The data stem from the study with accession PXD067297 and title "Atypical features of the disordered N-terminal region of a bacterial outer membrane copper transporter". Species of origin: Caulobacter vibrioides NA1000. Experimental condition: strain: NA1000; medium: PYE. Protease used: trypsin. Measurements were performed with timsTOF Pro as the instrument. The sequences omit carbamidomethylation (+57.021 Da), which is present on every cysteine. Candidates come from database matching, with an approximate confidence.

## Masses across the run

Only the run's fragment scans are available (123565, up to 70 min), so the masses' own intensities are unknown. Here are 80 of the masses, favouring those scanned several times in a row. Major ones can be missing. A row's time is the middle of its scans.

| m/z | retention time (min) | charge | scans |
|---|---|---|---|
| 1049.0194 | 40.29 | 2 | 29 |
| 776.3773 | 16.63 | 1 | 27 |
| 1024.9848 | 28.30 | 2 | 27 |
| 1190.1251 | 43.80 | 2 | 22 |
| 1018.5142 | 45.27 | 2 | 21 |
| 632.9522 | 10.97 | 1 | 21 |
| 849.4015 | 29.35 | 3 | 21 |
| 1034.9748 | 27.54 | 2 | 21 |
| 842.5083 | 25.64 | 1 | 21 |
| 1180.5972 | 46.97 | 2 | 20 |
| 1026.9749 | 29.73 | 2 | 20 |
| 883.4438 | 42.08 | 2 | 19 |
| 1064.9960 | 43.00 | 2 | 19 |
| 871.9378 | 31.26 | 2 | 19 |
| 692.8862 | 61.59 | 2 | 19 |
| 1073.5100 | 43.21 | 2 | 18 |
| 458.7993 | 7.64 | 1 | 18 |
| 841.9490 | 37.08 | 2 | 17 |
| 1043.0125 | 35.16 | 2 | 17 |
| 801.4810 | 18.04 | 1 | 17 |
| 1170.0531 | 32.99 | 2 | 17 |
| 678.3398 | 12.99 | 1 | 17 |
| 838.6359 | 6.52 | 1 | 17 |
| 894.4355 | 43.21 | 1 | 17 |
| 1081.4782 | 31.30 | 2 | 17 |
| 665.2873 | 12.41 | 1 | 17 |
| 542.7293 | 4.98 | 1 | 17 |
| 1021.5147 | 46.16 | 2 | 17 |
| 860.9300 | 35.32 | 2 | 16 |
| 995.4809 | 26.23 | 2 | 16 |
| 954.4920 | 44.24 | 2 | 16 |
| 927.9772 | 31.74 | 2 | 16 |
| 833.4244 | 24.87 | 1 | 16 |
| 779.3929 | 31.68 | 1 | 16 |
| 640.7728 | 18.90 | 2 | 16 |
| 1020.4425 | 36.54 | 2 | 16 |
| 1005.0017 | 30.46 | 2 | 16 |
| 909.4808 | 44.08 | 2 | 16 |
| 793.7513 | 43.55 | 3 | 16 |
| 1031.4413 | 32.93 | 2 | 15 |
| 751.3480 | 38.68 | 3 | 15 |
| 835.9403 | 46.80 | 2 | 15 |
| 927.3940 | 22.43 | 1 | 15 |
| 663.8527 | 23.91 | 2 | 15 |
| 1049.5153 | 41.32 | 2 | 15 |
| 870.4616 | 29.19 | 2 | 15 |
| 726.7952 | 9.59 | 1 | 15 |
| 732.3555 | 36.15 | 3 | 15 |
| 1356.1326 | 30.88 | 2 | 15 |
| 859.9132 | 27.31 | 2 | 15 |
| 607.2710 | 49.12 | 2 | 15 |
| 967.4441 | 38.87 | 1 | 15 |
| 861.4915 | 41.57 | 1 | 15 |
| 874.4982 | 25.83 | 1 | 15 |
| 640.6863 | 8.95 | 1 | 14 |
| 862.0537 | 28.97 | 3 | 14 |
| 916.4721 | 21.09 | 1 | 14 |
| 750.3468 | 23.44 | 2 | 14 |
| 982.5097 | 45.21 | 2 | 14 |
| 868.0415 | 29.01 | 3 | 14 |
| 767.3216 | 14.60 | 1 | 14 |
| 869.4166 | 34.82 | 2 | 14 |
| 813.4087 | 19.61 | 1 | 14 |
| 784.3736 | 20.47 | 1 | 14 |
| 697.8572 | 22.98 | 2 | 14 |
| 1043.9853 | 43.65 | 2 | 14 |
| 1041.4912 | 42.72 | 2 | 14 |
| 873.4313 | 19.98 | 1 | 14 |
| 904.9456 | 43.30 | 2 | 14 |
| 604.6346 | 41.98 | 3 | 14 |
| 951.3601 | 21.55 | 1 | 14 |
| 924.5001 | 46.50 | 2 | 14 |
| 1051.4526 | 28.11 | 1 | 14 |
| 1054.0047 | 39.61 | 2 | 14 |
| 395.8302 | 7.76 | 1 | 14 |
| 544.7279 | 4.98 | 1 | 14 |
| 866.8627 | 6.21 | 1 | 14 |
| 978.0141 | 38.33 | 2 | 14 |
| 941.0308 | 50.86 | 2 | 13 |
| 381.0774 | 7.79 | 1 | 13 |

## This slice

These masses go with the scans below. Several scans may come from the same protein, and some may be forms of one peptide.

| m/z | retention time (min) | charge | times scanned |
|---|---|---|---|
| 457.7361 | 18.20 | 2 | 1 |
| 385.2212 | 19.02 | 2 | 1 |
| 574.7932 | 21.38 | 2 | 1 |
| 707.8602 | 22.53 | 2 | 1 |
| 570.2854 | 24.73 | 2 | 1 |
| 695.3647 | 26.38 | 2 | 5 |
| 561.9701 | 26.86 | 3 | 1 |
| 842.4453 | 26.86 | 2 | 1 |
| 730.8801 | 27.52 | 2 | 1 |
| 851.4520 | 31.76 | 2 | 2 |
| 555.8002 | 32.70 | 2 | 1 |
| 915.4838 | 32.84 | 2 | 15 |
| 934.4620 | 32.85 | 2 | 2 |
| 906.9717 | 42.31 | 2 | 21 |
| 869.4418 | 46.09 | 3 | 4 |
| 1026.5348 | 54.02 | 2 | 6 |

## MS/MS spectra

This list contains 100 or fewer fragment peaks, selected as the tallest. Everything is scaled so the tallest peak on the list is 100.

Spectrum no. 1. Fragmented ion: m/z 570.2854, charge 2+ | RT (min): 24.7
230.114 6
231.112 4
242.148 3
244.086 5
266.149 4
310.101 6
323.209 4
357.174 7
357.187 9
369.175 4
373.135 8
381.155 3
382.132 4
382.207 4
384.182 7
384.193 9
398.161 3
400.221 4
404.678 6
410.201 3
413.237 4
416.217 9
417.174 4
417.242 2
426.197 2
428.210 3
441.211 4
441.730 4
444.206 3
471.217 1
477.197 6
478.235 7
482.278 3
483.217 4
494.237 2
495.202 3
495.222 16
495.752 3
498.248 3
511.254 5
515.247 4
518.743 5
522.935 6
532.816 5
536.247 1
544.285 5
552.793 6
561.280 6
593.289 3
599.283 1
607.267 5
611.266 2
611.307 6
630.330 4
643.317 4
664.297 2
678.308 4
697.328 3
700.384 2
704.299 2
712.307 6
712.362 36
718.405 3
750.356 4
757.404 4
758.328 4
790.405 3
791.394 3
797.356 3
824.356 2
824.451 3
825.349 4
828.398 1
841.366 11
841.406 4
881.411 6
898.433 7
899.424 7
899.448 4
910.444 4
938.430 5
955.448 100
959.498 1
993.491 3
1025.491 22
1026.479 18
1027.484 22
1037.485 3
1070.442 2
Labelled peaks: 242.148 = b3, 381.155 = internal-QDH, 384.193 = y3, 400.221 = a5, 410.201 = b5-H2O, 428.210 = b5, 441.211 = y8-NH3++, 444.206 = internal-TVQD, 478.235 = y9++, 494.237 = y4-H2O, 495.222 = y4-NH3, 511.254 = b6-H2O, 561.280 = parent-H2O++, 611.307 = y5, 712.362 = y6, 841.406 = y7, 881.411 = y8-NH3, 898.433 = y8, 938.430 = y9-NH3, 955.448 = y9, 1026.479 = y10, 1027.484 = y10 iso1
Candidate sequences:
1. LAGGETVQDHL (0.99)

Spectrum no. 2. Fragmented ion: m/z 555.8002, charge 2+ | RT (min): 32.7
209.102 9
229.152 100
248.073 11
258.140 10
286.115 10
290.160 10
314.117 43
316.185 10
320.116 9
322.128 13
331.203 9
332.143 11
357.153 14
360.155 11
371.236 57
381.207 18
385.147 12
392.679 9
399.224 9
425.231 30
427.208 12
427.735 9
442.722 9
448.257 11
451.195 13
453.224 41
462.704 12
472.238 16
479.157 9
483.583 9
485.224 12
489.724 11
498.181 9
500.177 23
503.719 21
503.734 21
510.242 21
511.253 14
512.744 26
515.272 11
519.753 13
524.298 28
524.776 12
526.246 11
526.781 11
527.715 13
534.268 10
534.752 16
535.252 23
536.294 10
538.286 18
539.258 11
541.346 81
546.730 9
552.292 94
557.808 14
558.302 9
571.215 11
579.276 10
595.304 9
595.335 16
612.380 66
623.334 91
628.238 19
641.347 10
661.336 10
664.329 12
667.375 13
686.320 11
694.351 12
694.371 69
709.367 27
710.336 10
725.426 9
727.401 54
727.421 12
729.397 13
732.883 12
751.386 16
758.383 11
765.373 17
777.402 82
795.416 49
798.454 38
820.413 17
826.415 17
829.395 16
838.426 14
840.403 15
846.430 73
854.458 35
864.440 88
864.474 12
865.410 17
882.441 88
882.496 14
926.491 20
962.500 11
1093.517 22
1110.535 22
Labelled peaks: 229.152 = y2, 316.185 = y3, 399.224 = y4-H2O, 425.231 = a4, 453.224 = b4, 524.298 = a5, 552.292 = b5, 595.335 = a6, 623.334 = b6, 694.371 = b7, 777.402 = b8-H2O, 795.416 = b8, 854.458 = a9, 864.440 = b9-H2O, 882.441 = b9, 926.491 = y9
Candidate sequences:
1. IAMHVAATSPL (0.99)

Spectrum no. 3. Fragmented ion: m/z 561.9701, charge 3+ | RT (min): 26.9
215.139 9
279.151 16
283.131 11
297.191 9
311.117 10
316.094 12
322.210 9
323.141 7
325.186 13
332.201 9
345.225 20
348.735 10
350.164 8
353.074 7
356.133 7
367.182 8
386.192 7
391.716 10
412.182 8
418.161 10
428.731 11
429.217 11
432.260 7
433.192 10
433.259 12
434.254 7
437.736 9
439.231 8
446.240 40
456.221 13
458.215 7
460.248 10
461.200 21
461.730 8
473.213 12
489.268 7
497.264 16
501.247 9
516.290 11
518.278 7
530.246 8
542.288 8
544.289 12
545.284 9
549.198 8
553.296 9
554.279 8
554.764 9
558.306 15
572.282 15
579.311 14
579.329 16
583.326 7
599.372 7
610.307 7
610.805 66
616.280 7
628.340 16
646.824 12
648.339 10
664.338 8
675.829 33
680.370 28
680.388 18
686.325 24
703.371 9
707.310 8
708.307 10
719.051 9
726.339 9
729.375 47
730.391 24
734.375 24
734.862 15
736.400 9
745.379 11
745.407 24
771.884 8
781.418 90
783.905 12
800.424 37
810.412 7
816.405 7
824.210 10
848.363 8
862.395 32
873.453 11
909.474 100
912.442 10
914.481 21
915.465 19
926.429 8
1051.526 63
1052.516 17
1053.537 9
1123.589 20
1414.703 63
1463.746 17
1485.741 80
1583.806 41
Labelled peaks: 345.225 = y3, 460.248 = y4, 501.247 = internal-SYIH, 628.340 = y6, 664.338 = y12++, 734.375 = y14-H2O++, 734.862 = y14-NH3++, 783.905 = y15-H2O++, 800.424 = y8, 1051.526 = y10, 1414.703 = y13, 1485.741 = y14
Candidate sequences:
1. VVASYIHNATAPDLGR (0.90)

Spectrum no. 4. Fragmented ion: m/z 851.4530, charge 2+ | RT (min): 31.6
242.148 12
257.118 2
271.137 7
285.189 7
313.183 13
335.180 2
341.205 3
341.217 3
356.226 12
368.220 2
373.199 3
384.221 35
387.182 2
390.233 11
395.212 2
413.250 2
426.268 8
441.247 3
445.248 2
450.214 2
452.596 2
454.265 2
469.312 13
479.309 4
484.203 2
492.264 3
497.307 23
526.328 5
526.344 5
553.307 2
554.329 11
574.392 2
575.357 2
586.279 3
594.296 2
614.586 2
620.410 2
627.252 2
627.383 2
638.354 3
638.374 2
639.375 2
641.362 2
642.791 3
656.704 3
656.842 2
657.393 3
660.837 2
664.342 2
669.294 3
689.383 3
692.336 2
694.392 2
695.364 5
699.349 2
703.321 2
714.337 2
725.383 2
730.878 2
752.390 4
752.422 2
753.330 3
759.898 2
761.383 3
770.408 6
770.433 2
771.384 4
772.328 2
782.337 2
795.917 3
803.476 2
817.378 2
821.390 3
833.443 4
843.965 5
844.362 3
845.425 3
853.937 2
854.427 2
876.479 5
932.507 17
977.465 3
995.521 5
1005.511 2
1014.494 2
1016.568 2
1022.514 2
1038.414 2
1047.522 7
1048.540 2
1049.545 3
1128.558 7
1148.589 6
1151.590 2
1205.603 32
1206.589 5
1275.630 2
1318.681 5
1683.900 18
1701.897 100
Labelled peaks: 242.148 = b3, 271.137 = internal-AGAA, 285.189 = a4, 313.183 = b4, 356.226 = a5, 384.221 = b5, 390.233 = y4, 469.312 = a6, 497.307 = b6, 554.329 = b7, 594.296 = y13-H2O++, 689.383 = y7, 695.364 = y15++, 730.878 = y16++, 752.390 = b9-H2O, 770.408 = b9, 770.433 = y8-H2O, 932.507 = y10, 995.521 = b12-H2O, 1047.522 = y11, 1128.558 = b13, 1148.589 = y12, 1205.603 = y13, 1318.681 = y14, 1701.897 = parent
Candidate sequences:
1. IAGAALGTDGSVDAITAAK (0.99)

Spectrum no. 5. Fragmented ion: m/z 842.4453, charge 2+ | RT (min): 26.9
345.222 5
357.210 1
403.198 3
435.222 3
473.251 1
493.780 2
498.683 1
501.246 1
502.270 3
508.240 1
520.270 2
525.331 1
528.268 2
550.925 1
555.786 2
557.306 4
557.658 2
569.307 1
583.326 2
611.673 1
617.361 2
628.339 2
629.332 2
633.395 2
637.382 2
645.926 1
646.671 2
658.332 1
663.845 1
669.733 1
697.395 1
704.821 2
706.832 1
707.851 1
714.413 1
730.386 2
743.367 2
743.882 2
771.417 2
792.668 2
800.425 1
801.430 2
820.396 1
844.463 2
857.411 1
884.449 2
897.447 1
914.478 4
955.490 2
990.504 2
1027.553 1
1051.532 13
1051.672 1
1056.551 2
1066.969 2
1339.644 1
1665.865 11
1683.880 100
The same neutral mass as scan 3, in a different charge state and at about the same time. Recurring here: that scan's y3, y6, y8 and y10.
Labelled peaks: 345.222 = y3, 357.210 = b4, 435.222 = internal-ASYI, 502.270 = b5-H2O, 520.270 = b5, 555.786 = b11-NH3++, 557.306 = y5, 628.339 = y6, 707.851 = y13++, 743.367 = y14++, 800.425 = y8, 884.449 = b8, 897.447 = y9-NH3, 914.478 = y9, 955.490 = b9, 1051.532 = y10, 1056.551 = b10, 1339.644 = b13
Candidate sequences:
1. VVASYIHNATAPDLGR (0.99)

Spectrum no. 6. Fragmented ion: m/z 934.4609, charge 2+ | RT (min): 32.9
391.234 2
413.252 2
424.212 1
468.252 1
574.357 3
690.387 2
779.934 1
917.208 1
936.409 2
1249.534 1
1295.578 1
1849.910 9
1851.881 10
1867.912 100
Labelled peaks: 424.212 = b5-NH3, 574.357 = y6, 936.409 = b10, 1867.912 = parent
Candidate sequences:
1. QIAGAALGTDGSVDAITAAK with a potassium ion in place of a proton (+37.956 Da) (unlocalised) (0.40)

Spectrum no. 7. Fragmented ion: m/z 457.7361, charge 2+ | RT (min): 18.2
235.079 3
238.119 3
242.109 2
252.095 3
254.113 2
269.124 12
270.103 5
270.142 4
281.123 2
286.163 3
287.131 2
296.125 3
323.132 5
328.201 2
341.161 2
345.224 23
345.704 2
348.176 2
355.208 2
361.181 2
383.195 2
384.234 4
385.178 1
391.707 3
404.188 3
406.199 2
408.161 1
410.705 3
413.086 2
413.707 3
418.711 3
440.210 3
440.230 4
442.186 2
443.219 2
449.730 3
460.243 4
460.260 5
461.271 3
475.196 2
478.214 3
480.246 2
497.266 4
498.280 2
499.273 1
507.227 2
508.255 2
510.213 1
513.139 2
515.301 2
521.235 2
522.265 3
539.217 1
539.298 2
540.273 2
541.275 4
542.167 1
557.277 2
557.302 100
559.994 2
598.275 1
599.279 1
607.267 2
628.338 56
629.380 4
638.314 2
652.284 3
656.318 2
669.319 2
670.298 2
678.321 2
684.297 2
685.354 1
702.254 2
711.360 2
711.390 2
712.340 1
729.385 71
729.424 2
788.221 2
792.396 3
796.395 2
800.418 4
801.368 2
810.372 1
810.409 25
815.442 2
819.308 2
Against scan 5, the neutral mass is about 769.42 Da lighter. Shared peaks include scan 5's y3, y5, y6 and y8. Moved by the same mass: scan 5's b10 to 287.131 (b3 here).
Labelled peaks: 269.124 = b3-H2O, 270.142 = internal-TAP, 287.131 = b3, 328.201 = y3-NH3, 345.224 = y3, 391.707 = y8-H2O++, 443.219 = y4-NH3, 539.298 = y5-H2O, 540.273 = y5-NH3, 557.302 = y5, 628.338 = y6, 729.385 = y7, 800.418 = y8
Candidate sequences:
1. NATAPDLGR (0.99)

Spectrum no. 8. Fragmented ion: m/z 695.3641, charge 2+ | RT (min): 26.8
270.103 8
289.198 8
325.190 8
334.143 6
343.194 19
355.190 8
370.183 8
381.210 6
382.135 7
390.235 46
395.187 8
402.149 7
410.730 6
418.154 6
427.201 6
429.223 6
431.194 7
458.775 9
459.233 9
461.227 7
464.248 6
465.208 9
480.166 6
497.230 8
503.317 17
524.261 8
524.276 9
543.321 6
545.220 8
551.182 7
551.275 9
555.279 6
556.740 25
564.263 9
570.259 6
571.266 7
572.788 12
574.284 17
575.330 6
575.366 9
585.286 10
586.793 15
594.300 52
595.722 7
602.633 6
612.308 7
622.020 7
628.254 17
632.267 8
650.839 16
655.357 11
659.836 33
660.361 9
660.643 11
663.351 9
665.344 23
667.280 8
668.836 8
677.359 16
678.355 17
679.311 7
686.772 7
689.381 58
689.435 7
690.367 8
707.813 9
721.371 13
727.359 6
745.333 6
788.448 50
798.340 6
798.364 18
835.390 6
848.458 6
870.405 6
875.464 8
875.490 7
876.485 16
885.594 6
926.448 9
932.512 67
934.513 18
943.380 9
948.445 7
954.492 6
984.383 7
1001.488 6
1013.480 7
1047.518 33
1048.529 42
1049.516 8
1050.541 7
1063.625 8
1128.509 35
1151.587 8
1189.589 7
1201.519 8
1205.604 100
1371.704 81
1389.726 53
Relative to scan 4, this peptide measures about 312.18 Da lighter. Recurring here: scan 4's y4, y7, y10, y11 and y13.
Labelled peaks: 325.190 = b4-H2O, 343.194 = b4, 390.235 = y4, 497.230 = b6-H2O, 503.317 = y5, 524.276 = y11++, 594.300 = y13-H2O++, 650.839 = y14-H2O++, 659.836 = y14++, 689.381 = y7, 788.448 = y8, 798.364 = b9-H2O, 875.490 = y9, 932.512 = y10, 1047.518 = y11, 1048.529 = y11 iso1, 1205.604 = y13, 1389.726 = parent
Candidate sequences:
1. ALGTDGSVDAITAAK (0.99)

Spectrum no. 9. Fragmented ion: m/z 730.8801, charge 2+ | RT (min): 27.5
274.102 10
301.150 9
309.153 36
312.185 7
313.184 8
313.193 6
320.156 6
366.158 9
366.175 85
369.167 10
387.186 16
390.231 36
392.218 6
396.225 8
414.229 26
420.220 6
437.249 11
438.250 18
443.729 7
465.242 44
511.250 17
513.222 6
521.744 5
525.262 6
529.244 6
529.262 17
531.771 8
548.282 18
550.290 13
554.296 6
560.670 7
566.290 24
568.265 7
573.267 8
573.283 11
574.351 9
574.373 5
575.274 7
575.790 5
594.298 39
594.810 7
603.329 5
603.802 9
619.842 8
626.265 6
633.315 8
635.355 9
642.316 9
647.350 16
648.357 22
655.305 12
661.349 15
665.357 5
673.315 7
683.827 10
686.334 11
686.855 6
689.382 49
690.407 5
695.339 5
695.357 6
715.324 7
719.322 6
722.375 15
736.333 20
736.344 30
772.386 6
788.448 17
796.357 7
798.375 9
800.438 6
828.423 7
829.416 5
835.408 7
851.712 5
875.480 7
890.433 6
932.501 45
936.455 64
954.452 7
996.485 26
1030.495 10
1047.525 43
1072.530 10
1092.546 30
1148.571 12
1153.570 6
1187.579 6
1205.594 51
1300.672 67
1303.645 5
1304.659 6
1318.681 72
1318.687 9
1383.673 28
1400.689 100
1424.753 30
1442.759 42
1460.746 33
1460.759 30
Against scan 8, the neutral mass is about 71.03 Da heavier. Recurring here: that scan's y4, y7, y8, y9, y10, y11 and y13. Moved by the same mass, divided by the ion's charge: that scan's b4 to 414.229 (b5 here), y5 to 574.351 (y6 here), y14++ to 695.357 (y15++ here).
Labelled peaks: 274.102 = internal-GTD, 313.184 = b4, 387.186 = internal-LGTD, 390.231 = y4, 396.225 = b5-H2O, 414.229 = b5, 438.250 = y9++, 511.250 = b6-H2O, 529.262 = b6, 566.290 = y12-NH3++, 568.265 = b7-H2O, 574.351 = y6, 594.298 = y13-H2O++, 655.305 = b8-H2O, 673.315 = b8, 686.855 = y15-NH3++, 689.382 = y7, 695.357 = y15++, 722.375 = parent-NH3++, 772.386 = b9, 788.448 = y8, 875.480 = y9, 932.501 = y10, 1030.495 = y11-NH3, 1047.525 = y11, 1148.571 = y12, 1187.579 = y13-H2O, 1205.594 = y13, 1300.672 = y14-H2O, 1318.687 = y14, 1460.759 = parent
Candidate sequences:
1. AALGTDGSVDAITAAK (0.99)

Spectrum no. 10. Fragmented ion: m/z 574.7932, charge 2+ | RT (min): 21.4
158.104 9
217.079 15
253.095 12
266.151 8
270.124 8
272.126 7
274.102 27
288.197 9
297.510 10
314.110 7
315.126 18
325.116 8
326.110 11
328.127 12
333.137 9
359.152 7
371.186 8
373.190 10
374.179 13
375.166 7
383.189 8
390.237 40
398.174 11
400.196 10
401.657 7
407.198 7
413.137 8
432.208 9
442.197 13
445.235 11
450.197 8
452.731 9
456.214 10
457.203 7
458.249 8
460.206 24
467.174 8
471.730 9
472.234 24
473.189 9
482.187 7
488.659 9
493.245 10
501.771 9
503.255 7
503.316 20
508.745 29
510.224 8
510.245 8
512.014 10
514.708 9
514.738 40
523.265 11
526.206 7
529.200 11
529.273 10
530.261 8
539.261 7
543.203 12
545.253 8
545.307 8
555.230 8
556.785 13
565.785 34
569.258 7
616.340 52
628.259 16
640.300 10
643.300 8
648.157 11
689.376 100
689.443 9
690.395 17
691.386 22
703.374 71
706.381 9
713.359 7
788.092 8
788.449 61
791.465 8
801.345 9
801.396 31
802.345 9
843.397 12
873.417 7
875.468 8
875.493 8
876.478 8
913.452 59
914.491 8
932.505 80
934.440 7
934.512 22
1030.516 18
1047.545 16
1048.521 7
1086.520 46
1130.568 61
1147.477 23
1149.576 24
Against scan 8, the neutral mass is about 241.14 Da lighter. The peaks in common include that scan's y4, y5, y7, y8, y9 and y10.
Labelled peaks: 217.079 = b2, 274.102 = b3, 390.237 = y4, 432.208 = a5, 442.197 = b5-H2O, 458.249 = y10-NH3++, 460.206 = b5, 503.316 = y5, 565.785 = parent-H2O++, 628.259 = b7-H2O, 689.376 = y7, 788.449 = y8, 875.493 = y9, 914.491 = y10-H2O, 932.505 = y10, 1030.516 = y11-NH3, 1047.545 = y11
Candidate sequences:
1. TDGSVDAITAAK (0.99)

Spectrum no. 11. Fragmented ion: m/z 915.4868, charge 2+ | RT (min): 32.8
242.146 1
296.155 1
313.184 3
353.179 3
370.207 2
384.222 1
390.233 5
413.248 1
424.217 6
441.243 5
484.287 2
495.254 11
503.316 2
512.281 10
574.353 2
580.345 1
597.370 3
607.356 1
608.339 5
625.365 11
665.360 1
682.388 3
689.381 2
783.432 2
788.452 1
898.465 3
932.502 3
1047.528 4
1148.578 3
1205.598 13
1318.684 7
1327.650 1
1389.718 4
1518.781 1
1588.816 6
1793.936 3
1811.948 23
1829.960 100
Relative to scan 4, this peptide measures about 128.07 Da heavier. The peaks in common include scan 4's y4, y7, y10, y11, y12, y13 and y14. Shifted by that mass: scan 4's b3 to 370.207 (b4 here), b4 to 441.243 (b5 here), b5 to 512.281 (b6 here), b6 to 625.365 (b7 here), b7 to 682.388 (b8 here).
Labelled peaks: 242.146 = b2, 296.155 = b3-NH3, 313.184 = b3, 353.179 = b4-NH3, 370.207 = b4, 390.233 = y4, 413.248 = a5, 424.217 = b5-NH3, 441.243 = b5, 484.287 = a6, 495.254 = b6-NH3, 503.316 = y5, 512.281 = b6, 574.353 = y6, 597.370 = a7, 607.356 = b7-H2O, 608.339 = b7-NH3, 625.365 = b7, 665.360 = b8-NH3, 682.388 = b8, 689.381 = y7, 783.432 = b9, 788.452 = y8, 898.465 = b10, 932.502 = y10, 1047.528 = y11, 1148.578 = y12, 1205.598 = y13, 1318.684 = y14, 1327.650 = b15, 1389.718 = y15, 1588.816 = y18, 1829.960 = parent
Candidate sequences:
1. QIAGAALGTDGSVDAITAAK (0.99)

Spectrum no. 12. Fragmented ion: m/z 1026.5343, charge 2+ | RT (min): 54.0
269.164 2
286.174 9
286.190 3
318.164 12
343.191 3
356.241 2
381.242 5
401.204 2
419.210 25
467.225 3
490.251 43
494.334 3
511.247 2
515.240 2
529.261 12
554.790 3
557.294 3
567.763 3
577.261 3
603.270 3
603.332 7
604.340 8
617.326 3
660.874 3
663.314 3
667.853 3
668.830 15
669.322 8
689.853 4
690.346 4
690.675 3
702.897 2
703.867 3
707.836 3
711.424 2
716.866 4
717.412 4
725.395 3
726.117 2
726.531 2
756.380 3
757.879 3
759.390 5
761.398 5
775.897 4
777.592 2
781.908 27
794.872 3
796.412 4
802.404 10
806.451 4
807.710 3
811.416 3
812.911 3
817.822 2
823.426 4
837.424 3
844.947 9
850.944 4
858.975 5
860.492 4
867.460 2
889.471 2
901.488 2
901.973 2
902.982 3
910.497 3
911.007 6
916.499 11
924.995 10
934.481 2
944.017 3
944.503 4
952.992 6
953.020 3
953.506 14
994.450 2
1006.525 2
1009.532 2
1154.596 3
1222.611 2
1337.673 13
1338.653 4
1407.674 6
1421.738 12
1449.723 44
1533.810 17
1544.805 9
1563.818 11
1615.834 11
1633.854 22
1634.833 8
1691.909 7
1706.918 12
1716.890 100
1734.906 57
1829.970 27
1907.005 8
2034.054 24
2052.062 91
Labelled peaks: 286.174 = internal-IAT, 318.164 = y3, 401.204 = y4-H2O, 419.210 = y4, 467.225 = internal-DHLT, 490.251 = y5, 511.247 = b6-H2O, 529.261 = b6, 603.332 = y6, 668.830 = b13++, 703.867 = y13-H2O++, 716.866 = b14-NH3++, 756.380 = b8, 781.908 = b15++, 934.481 = y18++, 944.017 = b19-H2O++, 944.503 = b19-NH3++, 953.020 = b19++, 1222.611 = b12, 1421.738 = a14, 1449.723 = b14, 1544.805 = b15-H2O, 1615.834 = b16-H2O, 1633.854 = b16, 1706.918 = a17, 1716.890 = b17-H2O, 1734.906 = b17, 1829.970 = b18-H2O, 2052.062 = parent
Candidate sequences:
1. LAGGETVQDHLTNLIATIGE (0.99)

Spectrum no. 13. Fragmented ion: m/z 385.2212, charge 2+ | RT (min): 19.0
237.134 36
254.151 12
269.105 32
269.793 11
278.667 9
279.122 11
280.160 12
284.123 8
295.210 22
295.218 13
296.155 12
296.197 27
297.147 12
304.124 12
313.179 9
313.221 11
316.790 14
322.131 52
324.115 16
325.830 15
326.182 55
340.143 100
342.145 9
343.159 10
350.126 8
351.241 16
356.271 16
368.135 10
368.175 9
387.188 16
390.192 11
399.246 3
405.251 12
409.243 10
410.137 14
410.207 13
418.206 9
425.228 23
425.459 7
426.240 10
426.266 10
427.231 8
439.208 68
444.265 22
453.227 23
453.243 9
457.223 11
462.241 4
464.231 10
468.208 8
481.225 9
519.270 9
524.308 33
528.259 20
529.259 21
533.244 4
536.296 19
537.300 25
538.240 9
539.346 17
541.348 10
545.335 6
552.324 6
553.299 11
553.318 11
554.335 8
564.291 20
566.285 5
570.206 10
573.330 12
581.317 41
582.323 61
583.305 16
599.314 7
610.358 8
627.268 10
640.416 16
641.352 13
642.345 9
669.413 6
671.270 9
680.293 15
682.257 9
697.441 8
Labelled peaks: 295.210 = b3-H2O, 296.197 = b3-NH3, 313.221 = b3, 326.182 = y3, 427.231 = b4-NH3, 439.208 = y4-H2O, 444.265 = b4, 457.223 = y4, 528.259 = y5, 564.291 = b5-NH3, 581.317 = b5, 641.352 = y6
Candidate sequences:
1. KIAMHVA (0.95)

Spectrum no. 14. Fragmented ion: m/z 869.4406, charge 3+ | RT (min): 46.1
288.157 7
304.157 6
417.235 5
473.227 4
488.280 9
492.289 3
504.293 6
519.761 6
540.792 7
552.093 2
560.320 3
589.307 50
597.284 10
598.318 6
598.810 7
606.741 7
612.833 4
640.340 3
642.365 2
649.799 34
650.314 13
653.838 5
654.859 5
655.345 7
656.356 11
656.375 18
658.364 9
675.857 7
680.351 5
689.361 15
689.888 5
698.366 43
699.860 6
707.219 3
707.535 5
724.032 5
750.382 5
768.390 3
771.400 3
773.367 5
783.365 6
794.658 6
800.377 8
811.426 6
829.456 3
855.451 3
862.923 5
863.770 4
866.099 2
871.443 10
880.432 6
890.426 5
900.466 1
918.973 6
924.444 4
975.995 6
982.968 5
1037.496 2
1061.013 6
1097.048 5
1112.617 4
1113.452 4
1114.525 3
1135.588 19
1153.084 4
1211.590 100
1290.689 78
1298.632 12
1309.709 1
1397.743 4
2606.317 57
Labelled peaks: 288.157 = internal-SLS, 304.157 = y2, 488.280 = y4, 504.293 = b5-CH4SO, 589.307 = b12-H2O++, 597.284 = y11-H2O++, 598.318 = b12++, 654.859 = b13++, 656.375 = y6, 689.361 = b14-H2O++, 698.366 = b14++, 771.400 = y7, 811.426 = b8, 863.770 = parent-NH3+++, 880.432 = b9-H2O, 975.995 = b19++, 1114.525 = y10, 1211.590 = y11, 1290.689 = b13-H2O, 1298.632 = y12, 2606.317 = parent
Candidate sequences:
1. IAM[+15.9949]HVAATSPLSLSPDDLDPAAIER (0.90)

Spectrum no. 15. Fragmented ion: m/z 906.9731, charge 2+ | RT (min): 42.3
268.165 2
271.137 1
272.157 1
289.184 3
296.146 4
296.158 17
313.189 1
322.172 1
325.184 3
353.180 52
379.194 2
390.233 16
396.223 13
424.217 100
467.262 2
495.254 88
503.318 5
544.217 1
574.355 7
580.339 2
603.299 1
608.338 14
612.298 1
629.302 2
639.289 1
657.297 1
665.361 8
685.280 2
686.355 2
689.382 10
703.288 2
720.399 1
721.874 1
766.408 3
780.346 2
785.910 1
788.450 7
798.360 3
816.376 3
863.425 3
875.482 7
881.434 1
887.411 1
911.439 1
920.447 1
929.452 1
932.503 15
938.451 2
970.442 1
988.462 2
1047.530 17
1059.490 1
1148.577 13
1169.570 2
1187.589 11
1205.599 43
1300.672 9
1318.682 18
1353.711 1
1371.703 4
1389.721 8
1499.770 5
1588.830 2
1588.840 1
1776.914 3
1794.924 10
Compared with scan 11, the neutral mass is about 17.03 Da lighter. The peaks in common include scan 11's y7, y8, y10, y11, y12, y13, y14 and y15. Moved by the same mass: scan 11's b3 to 296.158, b4 to 353.180, b5 to 424.217, b6 to 495.254, b7 to 608.338.
Labelled peaks: 268.165 = a3, 272.157 = y3-NH3, 289.184 = y3, 296.158 = b3, 313.189 = internal-IAGA, 325.184 = a4, 353.180 = b4, 390.233 = y4, 396.223 = a5, 424.217 = b5, 467.262 = a6, 495.254 = b6, 503.318 = y5, 574.355 = y6, 603.299 = y13++, 608.338 = b7, 665.361 = b8, 686.355 = y15-H2O++, 689.382 = y7, 721.874 = y16-H2O++, 766.408 = b9, 785.910 = y18-H2O++, 788.450 = y8, 863.425 = b10-H2O, 875.482 = y9, 881.434 = b10, 920.447 = b11-H2O, 932.503 = y10, 938.451 = b11, 1047.530 = y11, 1148.577 = y12, 1187.589 = y13-H2O, 1205.599 = y13, 1300.672 = y14-H2O, 1318.682 = y14, 1371.703 = y15-H2O, 1389.721 = y15, 1499.770 = y17-H2O
Candidate sequences:
1. [-17.0265]-QIAGAALGTDGSVDAITAAK (0.99)

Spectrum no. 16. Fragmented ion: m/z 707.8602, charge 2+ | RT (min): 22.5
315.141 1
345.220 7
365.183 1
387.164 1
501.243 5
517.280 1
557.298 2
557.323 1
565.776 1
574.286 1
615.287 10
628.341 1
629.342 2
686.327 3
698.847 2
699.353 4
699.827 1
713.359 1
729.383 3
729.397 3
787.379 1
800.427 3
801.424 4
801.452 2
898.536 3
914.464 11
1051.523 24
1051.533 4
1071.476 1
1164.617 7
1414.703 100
Against scan 5, the neutral mass is about 269.17 Da lighter. The peaks in common include that scan's y3, y5, y6, y8, y9 and y10. Shifted by that mass: that scan's b8 to 615.287 (b5 here), b9 to 686.327 (b6 here), b10 to 787.379 (b7 here).
Labelled peaks: 345.220 = y3, 501.243 = b4, 557.298 = y5, 574.286 = y11-NH3++, 615.287 = b5, 628.341 = y6, 686.327 = b6, 698.847 = parent-H2O++, 699.353 = parent-NH3++, 729.383 = y7, 787.379 = b7, 800.427 = y8, 914.464 = y9, 1051.523 = y10, 1164.617 = y11, 1414.703 = parent
Candidate sequences:
1. SYIHNATAPDLGR (0.99)

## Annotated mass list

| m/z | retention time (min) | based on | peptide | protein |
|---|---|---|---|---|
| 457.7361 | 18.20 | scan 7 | NATAPDLGR | tsf |
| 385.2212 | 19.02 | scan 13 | KIAMHVA | tsf |
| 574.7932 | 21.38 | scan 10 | TDGSVDAITAAK | tsf |
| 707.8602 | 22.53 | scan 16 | SYIHNATAPDLGR | tsf |
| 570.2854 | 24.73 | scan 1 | LAGGETVQDHL | tsf |
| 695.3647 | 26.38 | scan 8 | ALGTDGSVDAITAAK | tsf |
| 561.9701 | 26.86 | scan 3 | VVASYIHNATAPDLGR | tsf |
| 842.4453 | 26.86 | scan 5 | VVASYIHNATAPDLGR | tsf |
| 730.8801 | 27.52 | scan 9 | AALGTDGSVDAITAAK | tsf |
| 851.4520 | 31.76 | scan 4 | IAGAALGTDGSVDAITAAK | tsf |
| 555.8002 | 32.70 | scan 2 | IAMHVAATSPL | tsf |
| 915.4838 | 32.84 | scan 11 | QIAGAALGTDGSVDAITAAK | tsf |
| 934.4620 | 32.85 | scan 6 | QIAGAALGTDGSVDAITAAK with a potassium ion in place of a proton (+37.956 Da) (unlocalised) (only a guess) | tsf, if the peptide is right |
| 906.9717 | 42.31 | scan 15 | [-17.0265]-QIAGAALGTDGSVDAITAAK | tsf |
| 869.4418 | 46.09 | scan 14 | IAM[+15.9949]HVAATSPLSLSPDDLDPAAIER | tsf |
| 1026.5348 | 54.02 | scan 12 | LAGGETVQDHLTNLIATIGE | tsf |

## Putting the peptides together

- Scans 1, 2, 3, 4, 5, 7, 8, 9, 10, 11, 12, 13, 14, 15 and 16: 13 peptides of Elongation factor Ts (tsf, B8GWS2). These scans cover residues 99-138, 154-169 and 191-216 of its 312 residues. Scan 6 may belong here too.